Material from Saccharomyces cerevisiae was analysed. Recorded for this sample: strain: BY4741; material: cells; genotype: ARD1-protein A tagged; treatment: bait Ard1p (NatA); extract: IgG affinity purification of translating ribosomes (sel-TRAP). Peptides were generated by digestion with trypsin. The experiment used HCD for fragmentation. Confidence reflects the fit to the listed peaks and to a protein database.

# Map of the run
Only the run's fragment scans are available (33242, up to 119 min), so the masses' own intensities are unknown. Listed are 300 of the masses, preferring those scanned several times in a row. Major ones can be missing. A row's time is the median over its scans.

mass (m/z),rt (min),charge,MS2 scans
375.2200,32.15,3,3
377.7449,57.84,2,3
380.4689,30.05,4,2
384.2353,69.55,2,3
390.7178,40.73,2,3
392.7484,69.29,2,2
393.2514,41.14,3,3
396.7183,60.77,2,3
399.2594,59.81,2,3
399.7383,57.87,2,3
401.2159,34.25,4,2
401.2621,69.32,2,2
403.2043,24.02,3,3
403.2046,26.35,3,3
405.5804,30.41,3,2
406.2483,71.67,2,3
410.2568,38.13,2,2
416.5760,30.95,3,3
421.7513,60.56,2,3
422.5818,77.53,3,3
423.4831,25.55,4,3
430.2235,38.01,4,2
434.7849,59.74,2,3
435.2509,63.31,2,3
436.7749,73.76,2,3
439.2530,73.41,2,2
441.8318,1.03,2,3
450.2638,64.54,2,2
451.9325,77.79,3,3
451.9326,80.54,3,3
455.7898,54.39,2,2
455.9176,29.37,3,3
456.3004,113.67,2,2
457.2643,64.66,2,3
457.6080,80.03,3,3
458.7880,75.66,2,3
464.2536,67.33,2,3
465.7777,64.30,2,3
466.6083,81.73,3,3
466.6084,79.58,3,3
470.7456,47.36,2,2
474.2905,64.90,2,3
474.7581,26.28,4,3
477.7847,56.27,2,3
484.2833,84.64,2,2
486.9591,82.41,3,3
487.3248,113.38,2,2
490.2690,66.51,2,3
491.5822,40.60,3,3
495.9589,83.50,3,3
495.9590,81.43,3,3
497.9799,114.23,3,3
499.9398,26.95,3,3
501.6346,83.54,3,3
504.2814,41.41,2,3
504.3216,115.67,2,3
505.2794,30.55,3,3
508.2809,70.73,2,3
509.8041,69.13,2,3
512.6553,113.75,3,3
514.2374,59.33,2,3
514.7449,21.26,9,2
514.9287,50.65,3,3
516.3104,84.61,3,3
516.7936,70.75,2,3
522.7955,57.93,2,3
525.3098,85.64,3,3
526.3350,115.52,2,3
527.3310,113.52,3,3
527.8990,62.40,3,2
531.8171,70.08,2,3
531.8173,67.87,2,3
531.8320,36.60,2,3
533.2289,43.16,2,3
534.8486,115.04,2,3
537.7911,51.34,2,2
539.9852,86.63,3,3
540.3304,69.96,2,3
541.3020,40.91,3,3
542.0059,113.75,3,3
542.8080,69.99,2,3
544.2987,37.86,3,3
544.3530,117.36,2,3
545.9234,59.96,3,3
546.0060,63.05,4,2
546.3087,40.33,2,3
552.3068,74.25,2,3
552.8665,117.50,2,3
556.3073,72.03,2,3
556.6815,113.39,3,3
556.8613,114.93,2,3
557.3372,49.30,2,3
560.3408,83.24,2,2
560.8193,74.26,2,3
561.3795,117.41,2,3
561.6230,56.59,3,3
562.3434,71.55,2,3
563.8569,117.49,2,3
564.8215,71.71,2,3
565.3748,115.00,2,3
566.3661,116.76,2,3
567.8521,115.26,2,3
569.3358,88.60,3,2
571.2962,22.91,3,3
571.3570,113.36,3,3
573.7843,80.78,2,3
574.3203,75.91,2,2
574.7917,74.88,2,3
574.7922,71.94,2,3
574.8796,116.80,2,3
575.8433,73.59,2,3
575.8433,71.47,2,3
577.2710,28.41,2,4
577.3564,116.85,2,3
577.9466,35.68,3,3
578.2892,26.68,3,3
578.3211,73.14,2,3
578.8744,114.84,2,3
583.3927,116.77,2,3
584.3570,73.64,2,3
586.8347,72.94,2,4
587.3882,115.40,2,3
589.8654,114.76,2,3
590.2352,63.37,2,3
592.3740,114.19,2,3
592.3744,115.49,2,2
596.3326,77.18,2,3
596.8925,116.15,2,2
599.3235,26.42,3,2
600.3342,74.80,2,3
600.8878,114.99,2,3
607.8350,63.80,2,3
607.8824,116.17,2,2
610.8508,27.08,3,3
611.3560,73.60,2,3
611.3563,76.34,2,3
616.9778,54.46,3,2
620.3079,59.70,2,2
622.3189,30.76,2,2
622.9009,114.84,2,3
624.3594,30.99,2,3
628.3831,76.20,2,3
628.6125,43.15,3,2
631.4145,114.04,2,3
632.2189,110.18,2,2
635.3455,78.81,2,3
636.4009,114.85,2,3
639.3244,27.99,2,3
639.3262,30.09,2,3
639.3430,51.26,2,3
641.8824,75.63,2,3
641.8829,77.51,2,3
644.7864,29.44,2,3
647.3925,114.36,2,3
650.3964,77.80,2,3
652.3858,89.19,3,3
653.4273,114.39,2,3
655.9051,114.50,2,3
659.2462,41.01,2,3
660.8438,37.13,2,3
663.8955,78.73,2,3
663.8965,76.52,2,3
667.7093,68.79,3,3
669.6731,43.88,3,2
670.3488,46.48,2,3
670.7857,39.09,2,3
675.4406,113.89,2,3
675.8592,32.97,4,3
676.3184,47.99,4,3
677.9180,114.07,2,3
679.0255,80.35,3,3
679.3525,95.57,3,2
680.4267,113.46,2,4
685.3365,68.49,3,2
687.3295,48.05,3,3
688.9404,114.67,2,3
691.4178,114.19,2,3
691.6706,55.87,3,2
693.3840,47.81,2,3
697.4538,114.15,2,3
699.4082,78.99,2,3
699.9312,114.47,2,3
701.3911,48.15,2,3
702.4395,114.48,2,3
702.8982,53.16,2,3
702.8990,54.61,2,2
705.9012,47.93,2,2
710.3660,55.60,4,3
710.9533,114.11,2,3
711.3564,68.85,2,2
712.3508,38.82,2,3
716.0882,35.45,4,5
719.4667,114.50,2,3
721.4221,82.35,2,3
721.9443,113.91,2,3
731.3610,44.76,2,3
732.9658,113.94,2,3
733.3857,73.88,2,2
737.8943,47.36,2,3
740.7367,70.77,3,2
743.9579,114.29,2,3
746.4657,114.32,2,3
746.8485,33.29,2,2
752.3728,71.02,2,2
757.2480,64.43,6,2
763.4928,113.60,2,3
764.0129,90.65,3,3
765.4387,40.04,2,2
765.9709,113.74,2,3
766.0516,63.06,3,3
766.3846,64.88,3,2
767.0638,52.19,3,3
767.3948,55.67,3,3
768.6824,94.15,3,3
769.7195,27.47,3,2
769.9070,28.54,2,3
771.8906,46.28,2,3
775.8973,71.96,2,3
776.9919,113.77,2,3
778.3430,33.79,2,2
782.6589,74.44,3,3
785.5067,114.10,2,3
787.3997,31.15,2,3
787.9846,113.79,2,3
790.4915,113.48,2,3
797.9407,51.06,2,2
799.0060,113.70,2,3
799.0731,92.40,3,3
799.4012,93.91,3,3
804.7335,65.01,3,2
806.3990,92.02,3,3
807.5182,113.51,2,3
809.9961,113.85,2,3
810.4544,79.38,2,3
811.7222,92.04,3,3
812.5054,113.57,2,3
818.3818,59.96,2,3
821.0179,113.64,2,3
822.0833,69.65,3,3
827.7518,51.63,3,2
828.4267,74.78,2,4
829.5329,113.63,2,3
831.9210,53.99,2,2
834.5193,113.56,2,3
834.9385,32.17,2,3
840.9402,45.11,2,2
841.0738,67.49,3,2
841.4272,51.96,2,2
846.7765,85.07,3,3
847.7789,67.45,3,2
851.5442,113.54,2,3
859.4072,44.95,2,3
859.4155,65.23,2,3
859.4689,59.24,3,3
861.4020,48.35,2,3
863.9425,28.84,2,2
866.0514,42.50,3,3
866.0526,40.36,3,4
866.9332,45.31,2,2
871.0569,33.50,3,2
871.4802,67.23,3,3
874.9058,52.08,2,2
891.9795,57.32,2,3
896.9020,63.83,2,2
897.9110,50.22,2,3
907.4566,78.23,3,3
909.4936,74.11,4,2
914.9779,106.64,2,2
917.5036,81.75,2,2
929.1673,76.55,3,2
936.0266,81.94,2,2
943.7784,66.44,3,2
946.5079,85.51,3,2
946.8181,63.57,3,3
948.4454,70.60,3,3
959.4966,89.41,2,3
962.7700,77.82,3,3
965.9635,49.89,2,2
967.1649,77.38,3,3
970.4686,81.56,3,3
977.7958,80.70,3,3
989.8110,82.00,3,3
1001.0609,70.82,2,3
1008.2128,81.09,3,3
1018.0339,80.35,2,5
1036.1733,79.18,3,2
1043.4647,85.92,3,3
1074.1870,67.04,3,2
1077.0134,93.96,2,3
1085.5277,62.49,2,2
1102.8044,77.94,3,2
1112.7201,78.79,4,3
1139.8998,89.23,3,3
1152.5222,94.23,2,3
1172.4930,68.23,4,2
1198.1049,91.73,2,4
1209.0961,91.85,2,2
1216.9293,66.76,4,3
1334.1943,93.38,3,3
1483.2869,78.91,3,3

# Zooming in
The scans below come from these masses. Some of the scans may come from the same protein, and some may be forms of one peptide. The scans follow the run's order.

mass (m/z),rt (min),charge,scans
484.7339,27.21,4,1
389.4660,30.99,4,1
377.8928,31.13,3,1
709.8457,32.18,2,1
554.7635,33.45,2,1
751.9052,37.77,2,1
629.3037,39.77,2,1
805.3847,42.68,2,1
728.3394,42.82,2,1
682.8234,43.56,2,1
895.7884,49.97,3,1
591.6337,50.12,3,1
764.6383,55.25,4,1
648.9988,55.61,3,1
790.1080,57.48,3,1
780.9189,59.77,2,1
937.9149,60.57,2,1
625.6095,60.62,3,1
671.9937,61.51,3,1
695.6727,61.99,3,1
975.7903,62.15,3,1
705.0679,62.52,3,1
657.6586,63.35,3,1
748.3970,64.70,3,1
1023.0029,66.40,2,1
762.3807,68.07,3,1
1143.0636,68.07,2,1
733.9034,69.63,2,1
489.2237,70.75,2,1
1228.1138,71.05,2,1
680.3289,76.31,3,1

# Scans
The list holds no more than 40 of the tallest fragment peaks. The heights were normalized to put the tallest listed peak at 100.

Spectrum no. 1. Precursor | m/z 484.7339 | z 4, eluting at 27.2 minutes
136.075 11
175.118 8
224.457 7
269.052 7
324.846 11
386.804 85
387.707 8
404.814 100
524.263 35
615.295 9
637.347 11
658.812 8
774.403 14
Best match: INGSFTSSSSGHHIAMFR
How sure: fairly confident
From: Rho-type GTPase-activating protein 2 (RGA2, Q06407)
Peak identities: 175.118 -> y1, 524.263 -> y4, 637.347 -> y5, 774.403 -> y6, 387.707 -> y6++, 615.295 -> y11++, 658.812 -> y12++

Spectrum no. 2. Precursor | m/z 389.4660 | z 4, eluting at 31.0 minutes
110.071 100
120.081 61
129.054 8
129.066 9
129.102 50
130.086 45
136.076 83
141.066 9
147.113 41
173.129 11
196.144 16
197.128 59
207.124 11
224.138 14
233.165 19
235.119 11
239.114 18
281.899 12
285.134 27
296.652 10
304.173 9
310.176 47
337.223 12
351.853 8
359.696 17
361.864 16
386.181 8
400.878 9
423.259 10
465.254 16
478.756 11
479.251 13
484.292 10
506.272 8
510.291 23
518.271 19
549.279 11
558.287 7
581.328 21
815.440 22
Best match: QLLFHTPHASLYK
How sure: confident
From: mRNA-decapping enzyme subunit 1 (DCP1, Q12517)
Peak identities: 147.113 -> y1, 310.176 -> y2, 423.259 -> y3, 510.291 -> y4, 581.328 -> y5, 359.696 -> y6++, 815.440 -> y7, 351.853 -> y9+++, 400.878 -> y10+++, 129.102 -> y1-H2O, 130.086 -> y1-NH3, 518.271 -> y9-H2O++, 224.138 -> b2-H2O, 337.223 -> b3-H2O, 484.292 -> b4-H2O, 478.756 -> b8-H2O++, 479.251 -> b8-NH3++, 558.287 -> b10-NH3++, 207.124 -> internal PH-CO, 235.119 -> internal PH, 239.114 -> internal HT, 285.134 -> internal FH, 386.181 -> internal FHT, 506.272 -> internal PHASL, 110.071 -> H immonium, 120.081 -> F immonium, 136.076 -> Y immonium

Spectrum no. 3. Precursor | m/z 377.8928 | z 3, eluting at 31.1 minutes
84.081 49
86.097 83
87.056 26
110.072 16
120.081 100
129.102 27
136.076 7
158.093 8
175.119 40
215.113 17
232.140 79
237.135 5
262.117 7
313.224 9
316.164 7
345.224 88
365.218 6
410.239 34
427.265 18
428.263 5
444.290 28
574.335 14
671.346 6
Best match: KALNFNVIGR
How sure: confident
From: mRNA-decapping enzyme subunit 1 (DCP1, Q12517)
Peak identities: 175.119 -> y1, 232.140 -> y2, 345.224 -> y3, 444.290 -> y4, 313.224 -> b3, 427.265 -> b4, 574.335 -> b5, 158.093 -> y1-NH3, 215.113 -> y2-NH3, 410.239 -> b4-NH3, 671.346 -> b6-NH3, 262.117 -> internal NF, 84.081 -> K-NH3 immonium, 86.097 -> L/I immonium, 87.056 -> N immonium, 120.081 -> F immonium

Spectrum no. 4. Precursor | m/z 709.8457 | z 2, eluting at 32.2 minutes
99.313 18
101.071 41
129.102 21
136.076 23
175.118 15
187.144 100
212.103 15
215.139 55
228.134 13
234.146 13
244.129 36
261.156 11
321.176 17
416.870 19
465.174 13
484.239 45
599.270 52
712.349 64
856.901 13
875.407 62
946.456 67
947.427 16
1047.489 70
Best match: SGVQTAYIDYSSK
How sure: confident
From: Exosome complex component RRP40 (RRP40, Q08285)
Peak identities: 234.146 -> y2, 321.176 -> y3, 484.239 -> y4, 599.270 -> y5, 712.349 -> y6, 875.407 -> y7, 946.456 -> y8, 1047.489 -> y9, 244.129 -> b3, 129.102 -> y1-H2O, 228.134 -> internal VQ, 101.071 -> Q immonium, 136.076 -> Y immonium

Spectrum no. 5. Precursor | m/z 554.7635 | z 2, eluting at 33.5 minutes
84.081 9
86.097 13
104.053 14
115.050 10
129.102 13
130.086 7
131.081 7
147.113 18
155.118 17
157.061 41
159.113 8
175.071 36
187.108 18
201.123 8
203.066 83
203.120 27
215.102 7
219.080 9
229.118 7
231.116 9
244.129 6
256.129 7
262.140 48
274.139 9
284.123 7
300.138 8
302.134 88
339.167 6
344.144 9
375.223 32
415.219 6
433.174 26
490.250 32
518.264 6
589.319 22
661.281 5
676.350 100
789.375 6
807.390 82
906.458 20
Best match: SDVMSVDIDK
How sure: confident
From: Small ribosomal subunit protein RACK1 (ASC1, P38011)
Peak identities: 147.113 -> y1, 262.140 -> y2, 375.223 -> y3, 490.250 -> y4, 589.319 -> y5, 676.350 -> y6, 807.390 -> y7, 906.458 -> y8, 203.066 -> b2, 302.134 -> b3, 433.174 -> b4, 129.102 -> y1-H2O, 130.086 -> y1-NH3, 244.129 -> y2-H2O, 789.375 -> y7-H2O, 284.123 -> b3-H2O, 175.071 -> a2, 274.139 -> a3, 159.113 -> internal SV-CO, 187.108 -> internal SV, 201.123 -> internal DI-CO, 203.120 -> internal VM-CO, 215.102 -> internal DV, 219.080 -> internal MS, 229.118 -> internal DI, 231.116 -> internal VM, 344.144 -> internal DID, 415.219 -> internal SVDI, 84.081 -> K-NH3 immonium, 86.097 -> L/I immonium, 104.053 -> M immonium

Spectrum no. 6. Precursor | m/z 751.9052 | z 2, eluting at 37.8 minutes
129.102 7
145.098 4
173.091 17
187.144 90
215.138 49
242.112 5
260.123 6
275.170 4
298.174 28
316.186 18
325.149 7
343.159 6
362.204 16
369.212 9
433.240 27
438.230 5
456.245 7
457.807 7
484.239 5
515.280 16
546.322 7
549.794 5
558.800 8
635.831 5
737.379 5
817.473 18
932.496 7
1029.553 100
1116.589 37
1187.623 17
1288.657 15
Best match: TLTASPDGTLIASAGK
How sure: confident
From: Small ribosomal subunit protein RACK1 (ASC1, P38011)
Peak identities: 275.170 -> y3, 362.204 -> y4, 433.240 -> y5, 546.322 -> y6, 817.473 -> y9, 932.496 -> y10, 1029.553 -> y11, 515.280 -> y11++, 1116.589 -> y12, 558.800 -> y12++, 1187.623 -> y13, 215.138 -> b2, 316.186 -> b3, 129.102 -> y1-H2O, 549.794 -> y12-H2O++, 635.831 -> y14-H2O++, 298.174 -> b3-H2O, 369.212 -> b4-H2O, 456.245 -> b5-H2O, 187.144 -> a2, 145.098 -> internal TA-CO, 173.091 -> internal TA, 242.112 -> internal TAS-H2O, 260.123 -> internal TAS, 484.239 -> internal PDGTL

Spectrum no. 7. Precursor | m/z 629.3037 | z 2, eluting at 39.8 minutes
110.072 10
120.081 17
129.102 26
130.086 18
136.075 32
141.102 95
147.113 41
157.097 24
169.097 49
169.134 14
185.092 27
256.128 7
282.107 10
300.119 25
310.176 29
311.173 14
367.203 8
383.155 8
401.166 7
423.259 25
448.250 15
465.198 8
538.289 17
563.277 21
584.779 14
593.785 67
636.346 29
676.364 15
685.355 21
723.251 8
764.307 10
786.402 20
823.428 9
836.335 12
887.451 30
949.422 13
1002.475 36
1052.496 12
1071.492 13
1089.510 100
Best match: APSDTTFDLYK
How sure: confident
From: DNA-directed RNA polymerase I subunit RPA49 (RPA49, Q01080)
Peak identities: 147.113 -> y1, 310.176 -> y2, 423.259 -> y3, 538.289 -> y4, 685.355 -> y5, 786.402 -> y6, 887.451 -> y7, 1002.475 -> y8, 1089.510 -> y9, 593.785 -> y10++, 169.097 -> b2, 256.128 -> b3, 129.102 -> y1-H2O, 130.086 -> y1-NH3, 1071.492 -> y9-H2O, 584.779 -> y10-H2O++, 141.102 -> a2, 157.097 -> internal PS-CO, 185.092 -> internal PS, 282.107 -> internal PSD-H2O, 300.119 -> internal PSD, 401.166 -> internal PSDT, 465.198 -> internal DTTF, 120.081 -> F immonium, 136.075 -> Y immonium

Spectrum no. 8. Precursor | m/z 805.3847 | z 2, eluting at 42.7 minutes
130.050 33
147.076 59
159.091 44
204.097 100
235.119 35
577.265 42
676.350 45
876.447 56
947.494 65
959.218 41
Best match: AAEPHAVSLAWSADGQ
How sure: fairly confident
From: Small ribosomal subunit protein RACK1 (ASC1, P38011)
Peak identities: 147.076 -> y1, 204.097 -> y2, 577.265 -> b6, 676.350 -> b7, 876.447 -> b9, 947.494 -> b10, 130.050 -> y1-NH3, 235.119 -> internal PH, 159.091 -> W immonium

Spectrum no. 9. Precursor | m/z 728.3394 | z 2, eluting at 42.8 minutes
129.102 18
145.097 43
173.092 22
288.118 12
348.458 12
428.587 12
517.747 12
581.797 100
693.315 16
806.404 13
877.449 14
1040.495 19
Best match: TADGAYALSASWDK
How sure: fairly confident
From: Small ribosomal subunit protein RACK1 (ASC1, P38011)
Peak identities: 693.315 -> y6, 806.404 -> y7, 877.449 -> y8, 1040.495 -> y9, 173.092 -> b2, 288.118 -> b3, 129.102 -> y1-H2O, 145.097 -> a2

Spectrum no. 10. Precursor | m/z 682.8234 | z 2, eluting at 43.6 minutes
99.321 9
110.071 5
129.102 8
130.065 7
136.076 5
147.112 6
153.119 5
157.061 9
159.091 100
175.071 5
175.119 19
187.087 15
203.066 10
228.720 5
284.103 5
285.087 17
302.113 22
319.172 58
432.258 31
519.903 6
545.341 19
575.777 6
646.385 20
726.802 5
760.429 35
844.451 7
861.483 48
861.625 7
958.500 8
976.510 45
Best match: SDWDTNTIIGSR
How sure: confident
From: Multiprotein-bridging factor 1 (MBF1, O14467)
Peak identities: 175.119 -> y1, 319.172 -> y3, 432.258 -> y4, 545.341 -> y5, 646.385 -> y6, 760.429 -> y7, 861.483 -> y8, 976.510 -> y9, 203.066 -> b2, 844.451 -> y8-NH3, 958.500 -> y9-H2O, 175.071 -> a2, 302.113 -> internal DW, 159.091 -> W immonium

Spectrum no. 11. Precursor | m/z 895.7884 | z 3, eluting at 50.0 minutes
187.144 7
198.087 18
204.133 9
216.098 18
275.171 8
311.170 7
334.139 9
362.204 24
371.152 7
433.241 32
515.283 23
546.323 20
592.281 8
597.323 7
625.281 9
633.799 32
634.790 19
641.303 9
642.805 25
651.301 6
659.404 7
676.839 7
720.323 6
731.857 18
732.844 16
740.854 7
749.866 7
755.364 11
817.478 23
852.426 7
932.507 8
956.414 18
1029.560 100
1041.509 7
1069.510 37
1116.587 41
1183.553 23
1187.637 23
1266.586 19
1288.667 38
Against scan 6, this peptide measures about 1182.55 Da heavier. Recurring here: that scan's y5, y6, y9, y10, y11, y11++, y12 and y13.
Best match: ADFIGHNSNINTLTASPDGTLIASAGK
How sure: confident
From: Small ribosomal subunit protein RACK1 (ASC1, P38011)
Peak identities: 204.133 -> y2, 275.171 -> y3, 362.204 -> y4, 433.241 -> y5, 546.323 -> y6, 659.404 -> y7, 817.478 -> y9, 932.507 -> y10, 1029.560 -> y11, 515.283 -> y11++, 1116.587 -> y12, 1187.637 -> y13, 1288.667 -> y14, 334.139 -> b3, 641.303 -> b6, 956.414 -> b9, 1069.510 -> b10, 1183.553 -> b11, 592.281 -> b11++, 642.805 -> b12++, 749.866 -> b14++, 1266.586 -> b12-H2O, 633.799 -> b12-H2O++, 740.854 -> b14-H2O++, 1041.509 -> a10, 198.087 -> internal NT-H2O, 216.098 -> internal NT, 597.323 -> internal PDGTLI

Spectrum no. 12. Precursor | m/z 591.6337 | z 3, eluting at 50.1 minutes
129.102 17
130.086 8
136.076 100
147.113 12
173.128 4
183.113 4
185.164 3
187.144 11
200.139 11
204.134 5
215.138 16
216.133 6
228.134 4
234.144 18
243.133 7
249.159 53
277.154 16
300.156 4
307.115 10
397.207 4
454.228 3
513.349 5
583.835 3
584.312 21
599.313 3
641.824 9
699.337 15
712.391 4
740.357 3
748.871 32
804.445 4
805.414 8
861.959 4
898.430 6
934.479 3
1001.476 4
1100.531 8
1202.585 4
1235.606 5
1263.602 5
Best match: YLVDDLRPEFAGYSK
How sure: confident
From: Small ribosomal subunit protein RACK1 (ASC1, P38011)
Peak identities: 147.113 -> y1, 234.144 -> y2, 397.207 -> y3, 454.228 -> y4, 898.430 -> y8, 584.312 -> y10++, 641.824 -> y11++, 699.337 -> y12++, 748.871 -> y13++, 805.414 -> y14++, 277.154 -> b2, 129.102 -> y1-H2O, 130.086 -> y1-NH3, 216.133 -> y2-H2O, 740.357 -> y13-NH3++, 249.159 -> a2, 136.076 -> Y immonium

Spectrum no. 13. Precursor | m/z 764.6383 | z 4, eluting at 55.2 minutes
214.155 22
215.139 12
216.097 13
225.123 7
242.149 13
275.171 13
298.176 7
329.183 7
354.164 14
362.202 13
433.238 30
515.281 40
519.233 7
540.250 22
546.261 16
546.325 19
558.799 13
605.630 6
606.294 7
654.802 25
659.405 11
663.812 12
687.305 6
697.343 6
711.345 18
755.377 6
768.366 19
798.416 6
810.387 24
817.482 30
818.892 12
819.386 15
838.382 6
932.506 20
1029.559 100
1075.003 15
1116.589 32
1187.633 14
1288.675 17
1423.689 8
Compared with scan 11, the neutral mass is about 370.18 Da heavier. Shared peaks include that scan's y7, y9, y10, y11, y11++, y12, y13 and y14.
Best match: QIEADFIGHNSNINTLTASPDGTLIASAGK
How sure: fairly confident
From: Small ribosomal subunit protein RACK1 (ASC1, P38011)
Peak identities: 275.171 -> y3, 362.202 -> y4, 433.238 -> y5, 546.325 -> y6, 659.405 -> y7, 817.482 -> y9, 932.506 -> y10, 1029.559 -> y11, 515.281 -> y11++, 1116.589 -> y12, 558.799 -> y12++, 1187.633 -> y13, 1288.675 -> y14, 242.149 -> b2, 663.812 -> b12++, 225.123 -> b2-NH3, 354.164 -> b3-NH3, 687.305 -> b6-NH3, 654.802 -> b12-H2O++, 711.345 -> b13-H2O++, 768.366 -> b14-H2O++, 818.892 -> b15-H2O++, 819.386 -> b15-NH3++, 214.155 -> a2, 215.139 -> internal TL, 216.097 -> internal NT, 329.183 -> internal INT

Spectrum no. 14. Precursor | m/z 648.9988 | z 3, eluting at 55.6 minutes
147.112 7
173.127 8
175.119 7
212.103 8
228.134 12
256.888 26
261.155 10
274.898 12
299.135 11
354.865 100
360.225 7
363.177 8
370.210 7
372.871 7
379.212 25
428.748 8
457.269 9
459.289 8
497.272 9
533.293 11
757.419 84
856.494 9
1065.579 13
Best match: INPDNFSMGIVPNSVVNK
How sure: fairly confident
From: mRNA-decapping enzyme subunit 1 (DCP1, Q12517)
Peak identities: 147.112 -> y1, 261.155 -> y2, 360.225 -> y3, 459.289 -> y4, 757.419 -> y7, 379.212 -> y7++, 856.494 -> y8, 428.748 -> y8++, 228.134 -> b2, 370.210 -> y7-H2O++, 212.103 -> internal NP, 299.135 -> internal PNS, 497.272 -> internal PNSVV

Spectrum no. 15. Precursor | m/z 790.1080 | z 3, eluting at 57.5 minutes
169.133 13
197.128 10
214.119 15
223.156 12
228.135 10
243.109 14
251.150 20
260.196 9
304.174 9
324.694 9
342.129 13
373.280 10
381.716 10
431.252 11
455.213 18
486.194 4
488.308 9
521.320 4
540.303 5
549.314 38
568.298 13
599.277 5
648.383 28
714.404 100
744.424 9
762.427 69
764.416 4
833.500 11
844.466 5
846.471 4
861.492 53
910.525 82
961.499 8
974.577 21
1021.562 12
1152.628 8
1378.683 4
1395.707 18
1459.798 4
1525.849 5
Best match: HLAGGLVNVLNGANQPVPEDLIK
How sure: confident
From: ATP-dependent RNA helicase DBP3 (DBP3, P20447)
Peak identities: 260.196 -> y2, 373.280 -> y3, 488.308 -> y4, 714.404 -> y6, 910.525 -> y8, 1152.628 -> y10, 251.150 -> b2, 549.314 -> b6, 648.383 -> b7, 324.694 -> b7++, 762.427 -> b8, 381.716 -> b8++, 861.492 -> b9, 431.252 -> b9++, 974.577 -> b10, 1021.562 -> y9-NH3, 568.298 -> y10-NH3++, 304.174 -> b3-H2O, 844.466 -> b9-NH3, 223.156 -> a2, 521.320 -> a6, 833.500 -> a9, 169.133 -> internal PV-CO, 197.128 -> internal PV, 214.119 -> internal VN, 228.135 -> internal LN, 243.109 -> internal NQ, 342.129 -> internal PED, 455.213 -> internal PEDL

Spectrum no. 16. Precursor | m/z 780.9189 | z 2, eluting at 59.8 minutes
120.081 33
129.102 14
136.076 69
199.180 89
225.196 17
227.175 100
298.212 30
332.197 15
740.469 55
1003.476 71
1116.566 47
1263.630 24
Best match: ILAFLDDLQEQQK
How sure: fairly confident
From: AP-1-like transcription factor YAP2 (CAD1, P24813)
Peak identities: 1003.476 -> y8, 1116.566 -> y9, 1263.630 -> y10, 227.175 -> b2, 298.212 -> b3, 129.102 -> y1-H2O, 199.180 -> a2, 332.197 -> internal LAF, 120.081 -> F immonium

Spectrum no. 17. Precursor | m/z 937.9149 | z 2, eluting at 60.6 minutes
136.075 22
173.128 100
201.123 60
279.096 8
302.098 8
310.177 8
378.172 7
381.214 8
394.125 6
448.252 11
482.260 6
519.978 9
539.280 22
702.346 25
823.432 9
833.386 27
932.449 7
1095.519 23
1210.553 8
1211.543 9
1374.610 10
Best match: SLADDYDYVMYGTAYK
How sure: confident
From: DNA-directed RNA polymerases I, II, and III subunit RPABC3 (RPB8, P20436)
Peak identities: 310.177 -> y2, 381.214 -> y3, 482.260 -> y4, 539.280 -> y5, 702.346 -> y6, 833.386 -> y7, 932.449 -> y8, 1095.519 -> y9, 1210.553 -> y10, 201.123 -> b2, 173.128 -> a2, 279.096 -> internal DY, 302.098 -> internal ADD, 394.125 -> internal DDY, 136.075 -> Y immonium

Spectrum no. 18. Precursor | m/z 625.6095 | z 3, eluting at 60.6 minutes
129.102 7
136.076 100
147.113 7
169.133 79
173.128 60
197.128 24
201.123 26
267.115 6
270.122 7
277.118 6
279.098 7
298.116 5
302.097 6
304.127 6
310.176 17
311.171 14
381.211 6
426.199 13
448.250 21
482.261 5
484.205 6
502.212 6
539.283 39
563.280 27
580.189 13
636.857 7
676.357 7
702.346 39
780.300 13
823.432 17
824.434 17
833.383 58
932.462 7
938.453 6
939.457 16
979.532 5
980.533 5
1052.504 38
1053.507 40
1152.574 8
Same neutral mass as scan 17, in a different charge state and at about the same time. The peaks in common include that scan's b2, y2, y3, y4, y5, y6, y7 and y8.
Best match: SLADDYDYVMYGTAYK
How sure: confident
From: DNA-directed RNA polymerases I, II, and III subunit RPABC3 (RPB8, P20436)
Peak identities: 147.113 -> y1, 310.176 -> y2, 381.211 -> y3, 482.261 -> y4, 539.283 -> y5, 702.346 -> y6, 833.383 -> y7, 932.462 -> y8, 201.123 -> b2, 502.212 -> b5, 780.300 -> b7, 129.102 -> y1-H2O, 484.205 -> b5-H2O, 173.128 -> a2, 279.098 -> internal DY, 302.097 -> internal ADD, 136.076 -> Y immonium

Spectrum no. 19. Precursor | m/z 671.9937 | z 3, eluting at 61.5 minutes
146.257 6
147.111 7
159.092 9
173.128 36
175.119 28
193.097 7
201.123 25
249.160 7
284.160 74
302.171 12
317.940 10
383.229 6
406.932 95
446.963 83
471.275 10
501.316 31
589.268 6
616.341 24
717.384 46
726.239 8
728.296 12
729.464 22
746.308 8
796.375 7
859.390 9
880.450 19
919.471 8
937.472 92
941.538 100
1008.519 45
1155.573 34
Best match: WSADGQTLFAGYTDNVIR
How sure: confident
From: Small ribosomal subunit protein RACK1 (ASC1, P38011)
Peak identities: 175.119 -> y1, 501.316 -> y4, 616.341 -> y5, 717.384 -> y6, 880.450 -> y7, 937.472 -> y8, 1008.519 -> y9, 1155.573 -> y10, 746.308 -> b7, 859.390 -> b8, 919.471 -> y8-H2O, 728.296 -> b7-H2O, 159.092 -> W immonium

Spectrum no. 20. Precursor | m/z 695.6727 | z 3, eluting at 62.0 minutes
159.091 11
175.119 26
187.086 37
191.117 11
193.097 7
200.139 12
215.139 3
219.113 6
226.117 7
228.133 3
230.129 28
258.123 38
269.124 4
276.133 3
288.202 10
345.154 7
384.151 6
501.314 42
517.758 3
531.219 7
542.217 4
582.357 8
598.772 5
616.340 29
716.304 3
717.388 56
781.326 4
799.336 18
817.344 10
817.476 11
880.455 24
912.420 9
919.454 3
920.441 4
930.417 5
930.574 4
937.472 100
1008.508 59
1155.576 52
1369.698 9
Relative to scan 19, the neutral mass is about 71.04 Da heavier. Shared peaks include scan 19's y1, y4, y5, y6, y7, y8, y9 and y10. Moved by the same mass: scan 19's b7 to 817.344 (b8 here).
Best match: AWSADGQTLFAGYTDNVIR
How sure: confident
From: Small ribosomal subunit protein RACK1 (ASC1, P38011)
Peak identities: 175.119 -> y1, 288.202 -> y2, 501.314 -> y4, 616.340 -> y5, 717.388 -> y6, 880.455 -> y7, 937.472 -> y8, 1008.508 -> y9, 1155.576 -> y10, 1369.698 -> y12, 258.123 -> b2, 345.154 -> b3, 531.219 -> b5, 716.304 -> b7, 817.344 -> b8, 919.454 -> y8-H2O, 920.441 -> y8-NH3, 799.336 -> b8-H2O, 912.420 -> b9-H2O, 230.129 -> a2, 191.117 -> internal FA-CO, 215.139 -> internal TL, 219.113 -> internal FA, 276.133 -> internal FAG, 159.091 -> W immonium

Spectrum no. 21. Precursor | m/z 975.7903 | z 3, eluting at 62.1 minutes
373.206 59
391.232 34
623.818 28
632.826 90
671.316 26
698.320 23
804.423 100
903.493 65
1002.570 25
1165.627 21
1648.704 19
Best match: LEYEGYTDSSSQASNQYVVGLFNPEK
How sure: tentative
From: DNA-directed RNA polymerase I subunit RPA49 (RPA49, Q01080), if the peptide is right
Peak identities: 373.206 -> y3, 804.423 -> y7, 903.493 -> y8, 1002.570 -> y9, 1165.627 -> y10

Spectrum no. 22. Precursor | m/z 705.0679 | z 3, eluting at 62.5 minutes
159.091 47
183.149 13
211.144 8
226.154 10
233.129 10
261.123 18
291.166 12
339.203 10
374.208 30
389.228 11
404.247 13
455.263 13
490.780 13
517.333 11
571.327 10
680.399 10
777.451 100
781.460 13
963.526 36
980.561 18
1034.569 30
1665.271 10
Best match: FPKPTPIQAVAWPYLLSGK
How sure: confident
From: ATP-dependent RNA helicase DBP3 (DBP3, P20447)
Peak identities: 291.166 -> y3, 404.247 -> y4, 517.333 -> y5, 680.399 -> y6, 777.451 -> y7, 389.228 -> y7++, 963.526 -> y8, 1034.569 -> y9, 571.327 -> b5, 781.460 -> b7, 455.263 -> b8++, 980.561 -> b9, 490.780 -> b9++, 183.149 -> internal PI-CO, 211.144 -> internal PI, 226.154 -> internal PK, 233.129 -> internal PY-CO, 261.123 -> internal PY, 339.203 -> internal PIQ, 374.208 -> internal PYL, 159.091 -> W immonium

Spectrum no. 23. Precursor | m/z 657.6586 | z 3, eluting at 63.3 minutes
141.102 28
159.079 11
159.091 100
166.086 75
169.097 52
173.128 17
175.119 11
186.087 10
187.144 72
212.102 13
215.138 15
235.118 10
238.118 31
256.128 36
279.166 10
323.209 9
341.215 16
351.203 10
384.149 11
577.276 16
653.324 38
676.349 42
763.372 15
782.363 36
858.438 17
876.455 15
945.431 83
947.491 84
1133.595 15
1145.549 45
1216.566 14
Compared with scan 8, this peptide measures about 361.20 Da heavier. The peaks in common include scan 8's b6, b7, b9 and b10.
Best match: AAEPHAVSLAWSADGQTLF
How sure: fairly confident
From: Small ribosomal subunit protein RACK1 (ASC1, P38011)
Peak identities: 166.086 -> y1, 279.166 -> y2, 577.276 -> b6, 676.349 -> b7, 763.372 -> b8, 876.455 -> b9, 947.491 -> b10, 1133.595 -> b11, 858.438 -> b9-H2O, 186.087 -> internal GQ, 187.144 -> internal TL-CO, 215.138 -> internal TL, 235.118 -> internal PH, 159.091 -> W immonium

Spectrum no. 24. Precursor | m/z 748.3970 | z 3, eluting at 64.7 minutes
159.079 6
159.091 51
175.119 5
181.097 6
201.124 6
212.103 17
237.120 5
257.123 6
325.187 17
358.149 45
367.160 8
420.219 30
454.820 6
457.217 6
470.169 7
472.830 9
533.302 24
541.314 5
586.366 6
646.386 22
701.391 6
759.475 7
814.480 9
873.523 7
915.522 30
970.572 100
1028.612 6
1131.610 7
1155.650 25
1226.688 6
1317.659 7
Best match: NGWVTSLATSAGQPNLLLSASR
How sure: confident
From: Small ribosomal subunit protein RACK1 (ASC1, P38011)
Peak identities: 175.119 -> y1, 420.219 -> y4, 533.302 -> y5, 646.386 -> y6, 759.475 -> y7, 873.523 -> y8, 970.572 -> y9, 1155.650 -> y11, 1226.688 -> y12, 358.149 -> b3, 457.217 -> b4, 541.314 -> y10-NH3++, 201.124 -> internal VT, 212.103 -> internal PN, 257.123 -> internal AGQ, 325.187 -> internal PNL, 159.091 -> W immonium

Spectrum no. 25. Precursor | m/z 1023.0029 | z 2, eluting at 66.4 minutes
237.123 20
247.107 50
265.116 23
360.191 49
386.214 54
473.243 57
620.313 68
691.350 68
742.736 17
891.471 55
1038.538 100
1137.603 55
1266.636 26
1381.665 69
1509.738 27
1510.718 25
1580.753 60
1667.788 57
Best match: YTLSAQDEVFSLAFSPNR
How sure: confident
From: Small ribosomal subunit protein RACK1 (ASC1, P38011)
Peak identities: 386.214 -> y3, 473.243 -> y4, 620.313 -> y5, 691.350 -> y6, 891.471 -> y8, 1038.538 -> y9, 1137.603 -> y10, 1266.636 -> y11, 1381.665 -> y12, 1509.738 -> y13, 1580.753 -> y14, 1667.788 -> y15, 265.116 -> b2, 247.107 -> b2-H2O, 360.191 -> b3-H2O, 237.123 -> a2

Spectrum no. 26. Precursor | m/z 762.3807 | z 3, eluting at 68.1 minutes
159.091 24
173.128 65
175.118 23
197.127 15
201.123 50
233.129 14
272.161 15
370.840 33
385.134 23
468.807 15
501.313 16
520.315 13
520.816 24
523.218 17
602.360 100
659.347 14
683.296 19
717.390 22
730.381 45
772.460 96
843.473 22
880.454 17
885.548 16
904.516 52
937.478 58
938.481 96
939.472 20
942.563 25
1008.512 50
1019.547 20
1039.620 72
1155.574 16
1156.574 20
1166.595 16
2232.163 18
Compared with scan 20, the neutral mass is about 200.12 Da heavier. Shared peaks include scan 20's y1, y4, y6, y7, y8, y9 and y10.
Best match: SLAWSADGQTLFAGYTDNVIR
How sure: fairly confident
From: Small ribosomal subunit protein RACK1 (ASC1, P38011)
Peak identities: 175.118 -> y1, 501.313 -> y4, 717.390 -> y6, 880.454 -> y7, 937.478 -> y8, 1008.512 -> y9, 1155.574 -> y10, 201.123 -> b2, 272.161 -> b3, 173.128 -> a2, 159.091 -> W immonium, 1156.574 -> y10 isotope

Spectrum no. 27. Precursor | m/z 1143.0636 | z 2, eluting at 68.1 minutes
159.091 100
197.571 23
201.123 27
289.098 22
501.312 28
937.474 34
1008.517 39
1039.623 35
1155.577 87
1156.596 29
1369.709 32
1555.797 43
The same neutral mass as scan 26, at another charge and at about the same time. The peaks in common include scan 26's b2, y4, y8, y9 and y10.
Best match: SLAWSADGQTLFAGYTDNVIR
How sure: fairly confident
From: Small ribosomal subunit protein RACK1 (ASC1, P38011)
Peak identities: 501.312 -> y4, 937.474 -> y8, 1008.517 -> y9, 1155.577 -> y10, 1369.709 -> y12, 201.123 -> b2, 159.091 -> W immonium

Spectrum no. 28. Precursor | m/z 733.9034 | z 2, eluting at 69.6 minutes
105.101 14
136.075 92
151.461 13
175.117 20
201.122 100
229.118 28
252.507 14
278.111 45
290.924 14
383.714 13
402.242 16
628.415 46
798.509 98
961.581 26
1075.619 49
Best match: DIYNYGLIILNR
How sure: confident
From: mRNA-decapping enzyme subunit 1 (DCP1, Q12517)
Peak identities: 175.117 -> y1, 402.242 -> y3, 628.415 -> y5, 798.509 -> y7, 961.581 -> y8, 1075.619 -> y9, 229.118 -> b2, 201.122 -> a2, 278.111 -> internal YN, 136.075 -> Y immonium

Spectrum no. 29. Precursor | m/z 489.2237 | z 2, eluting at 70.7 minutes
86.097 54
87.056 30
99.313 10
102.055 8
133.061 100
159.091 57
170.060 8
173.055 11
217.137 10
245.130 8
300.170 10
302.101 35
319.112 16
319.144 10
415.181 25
Best match: DGEIMLWN
How sure: confident
From: Small ribosomal subunit protein RACK1 (ASC1, P38011)
Peak identities: 133.061 -> y1, 319.144 -> y2, 173.055 -> b2, 302.101 -> b3, 415.181 -> b4, 217.137 -> internal IM-CO, 245.130 -> internal IM, 300.170 -> internal LW, 86.097 -> L/I immonium, 87.056 -> N immonium, 102.055 -> E immonium, 159.091 -> W immonium

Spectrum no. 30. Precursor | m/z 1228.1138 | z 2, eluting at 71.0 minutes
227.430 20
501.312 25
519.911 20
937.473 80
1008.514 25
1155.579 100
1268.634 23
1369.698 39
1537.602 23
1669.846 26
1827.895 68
Relative to scan 26, this peptide measures about 170.09 Da heavier. The peaks in common include scan 26's y4, y8, y9 and y10.
Best match: AVSLAWSADGQTLFAGYTDNVIR
How sure: fairly confident
From: Small ribosomal subunit protein RACK1 (ASC1, P38011)
Peak identities: 501.312 -> y4, 937.473 -> y8, 1008.514 -> y9, 1155.579 -> y10, 1369.698 -> y12, 1669.846 -> y15, 1827.895 -> y17

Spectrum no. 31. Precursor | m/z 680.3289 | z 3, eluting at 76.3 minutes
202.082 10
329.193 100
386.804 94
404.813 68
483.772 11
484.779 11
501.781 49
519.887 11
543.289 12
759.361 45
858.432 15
Best match: SNTLFDDIFQVSEVDPGR
How sure: fairly confident
From: DNA-directed RNA polymerases I, II, and III subunit RPABC3 (RPB8, P20436)
Peak identities: 329.193 -> y3, 543.289 -> y5, 759.361 -> y7, 858.432 -> y8, 202.082 -> b2

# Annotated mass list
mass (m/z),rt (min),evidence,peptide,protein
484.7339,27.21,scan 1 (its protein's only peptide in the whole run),INGSFTSSSSGHHIAMFR,RGA2 (rests on one peptide)
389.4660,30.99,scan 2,QLLFHTPHASLYK,DCP1
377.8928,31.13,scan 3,KALNFNVIGR,DCP1
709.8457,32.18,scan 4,SGVQTAYIDYSSK,RRP40
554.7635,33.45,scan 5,SDVMSVDIDK,ASC1
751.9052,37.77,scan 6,TLTASPDGTLIASAGK,ASC1
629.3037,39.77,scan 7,APSDTTFDLYK,RPA49
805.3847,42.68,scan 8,AAEPHAVSLAWSADGQ,ASC1
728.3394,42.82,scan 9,TADGAYALSASWDK,ASC1
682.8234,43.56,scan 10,SDWDTNTIIGSR,MBF1
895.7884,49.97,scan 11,ADFIGHNSNINTLTASPDGTLIASAGK,ASC1
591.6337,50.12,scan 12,YLVDDLRPEFAGYSK,ASC1
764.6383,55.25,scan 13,QIEADFIGHNSNINTLTASPDGTLIASAGK,ASC1
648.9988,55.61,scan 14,INPDNFSMGIVPNSVVNK,DCP1
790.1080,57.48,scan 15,HLAGGLVNVLNGANQPVPEDLIK,DBP3
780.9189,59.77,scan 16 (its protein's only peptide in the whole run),ILAFLDDLQEQQK,CAD1 (rests on one peptide)
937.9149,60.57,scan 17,SLADDYDYVMYGTAYK,RPB8
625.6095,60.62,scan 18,SLADDYDYVMYGTAYK,RPB8
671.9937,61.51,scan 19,WSADGQTLFAGYTDNVIR,ASC1
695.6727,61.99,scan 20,AWSADGQTLFAGYTDNVIR,ASC1
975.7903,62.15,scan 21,LEYEGYTDSSSQASNQYVVGLFNPEK (uncertain),"RPA49, if the peptide is right"
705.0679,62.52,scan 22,FPKPTPIQAVAWPYLLSGK,DBP3
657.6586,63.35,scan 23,AAEPHAVSLAWSADGQTLF,ASC1
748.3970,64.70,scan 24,NGWVTSLATSAGQPNLLLSASR,ASC1
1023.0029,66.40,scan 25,YTLSAQDEVFSLAFSPNR,ASC1
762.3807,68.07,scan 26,SLAWSADGQTLFAGYTDNVIR,ASC1
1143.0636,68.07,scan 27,SLAWSADGQTLFAGYTDNVIR,ASC1
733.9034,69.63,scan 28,DIYNYGLIILNR,DCP1
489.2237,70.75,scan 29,DGEIMLWN,ASC1
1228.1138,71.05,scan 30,AVSLAWSADGQTLFAGYTDNVIR,ASC1
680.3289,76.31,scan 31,SNTLFDDIFQVSEVDPGR,RPB8

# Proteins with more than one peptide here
- Scans 2, 3, 14 and 28: 4 peptides of mRNA-decapping enzyme subunit 1 (DCP1, Q12517). These scans cover residues 20-29, 36-48 and 136-165 of its 231 residues.
- Scans 5, 6, 8, 9, 11, 12, 13, 19, 20, 23, 24, 25, 26, 27, 29 and 30: 15 peptides of Small ribosomal subunit protein RACK1 (ASC1, P38011). These scans cover residues 17-38, 74-87, 108-117, 187-224, 232-249 and 269-311 of its 319 residues.
- Scans 15 and 22: 2 peptides of ATP-dependent RNA helicase DBP3 (DBP3, P20447). These scans cover residues 132-150 and 469-491 of its 523 residues.
- Scans 17, 18 and 31: 2 peptides of DNA-directed RNA polymerases I, II, and III subunit RPABC3 (RPB8, P20436). These scans cover residues 2-19 and 88-103 of its 146 residues.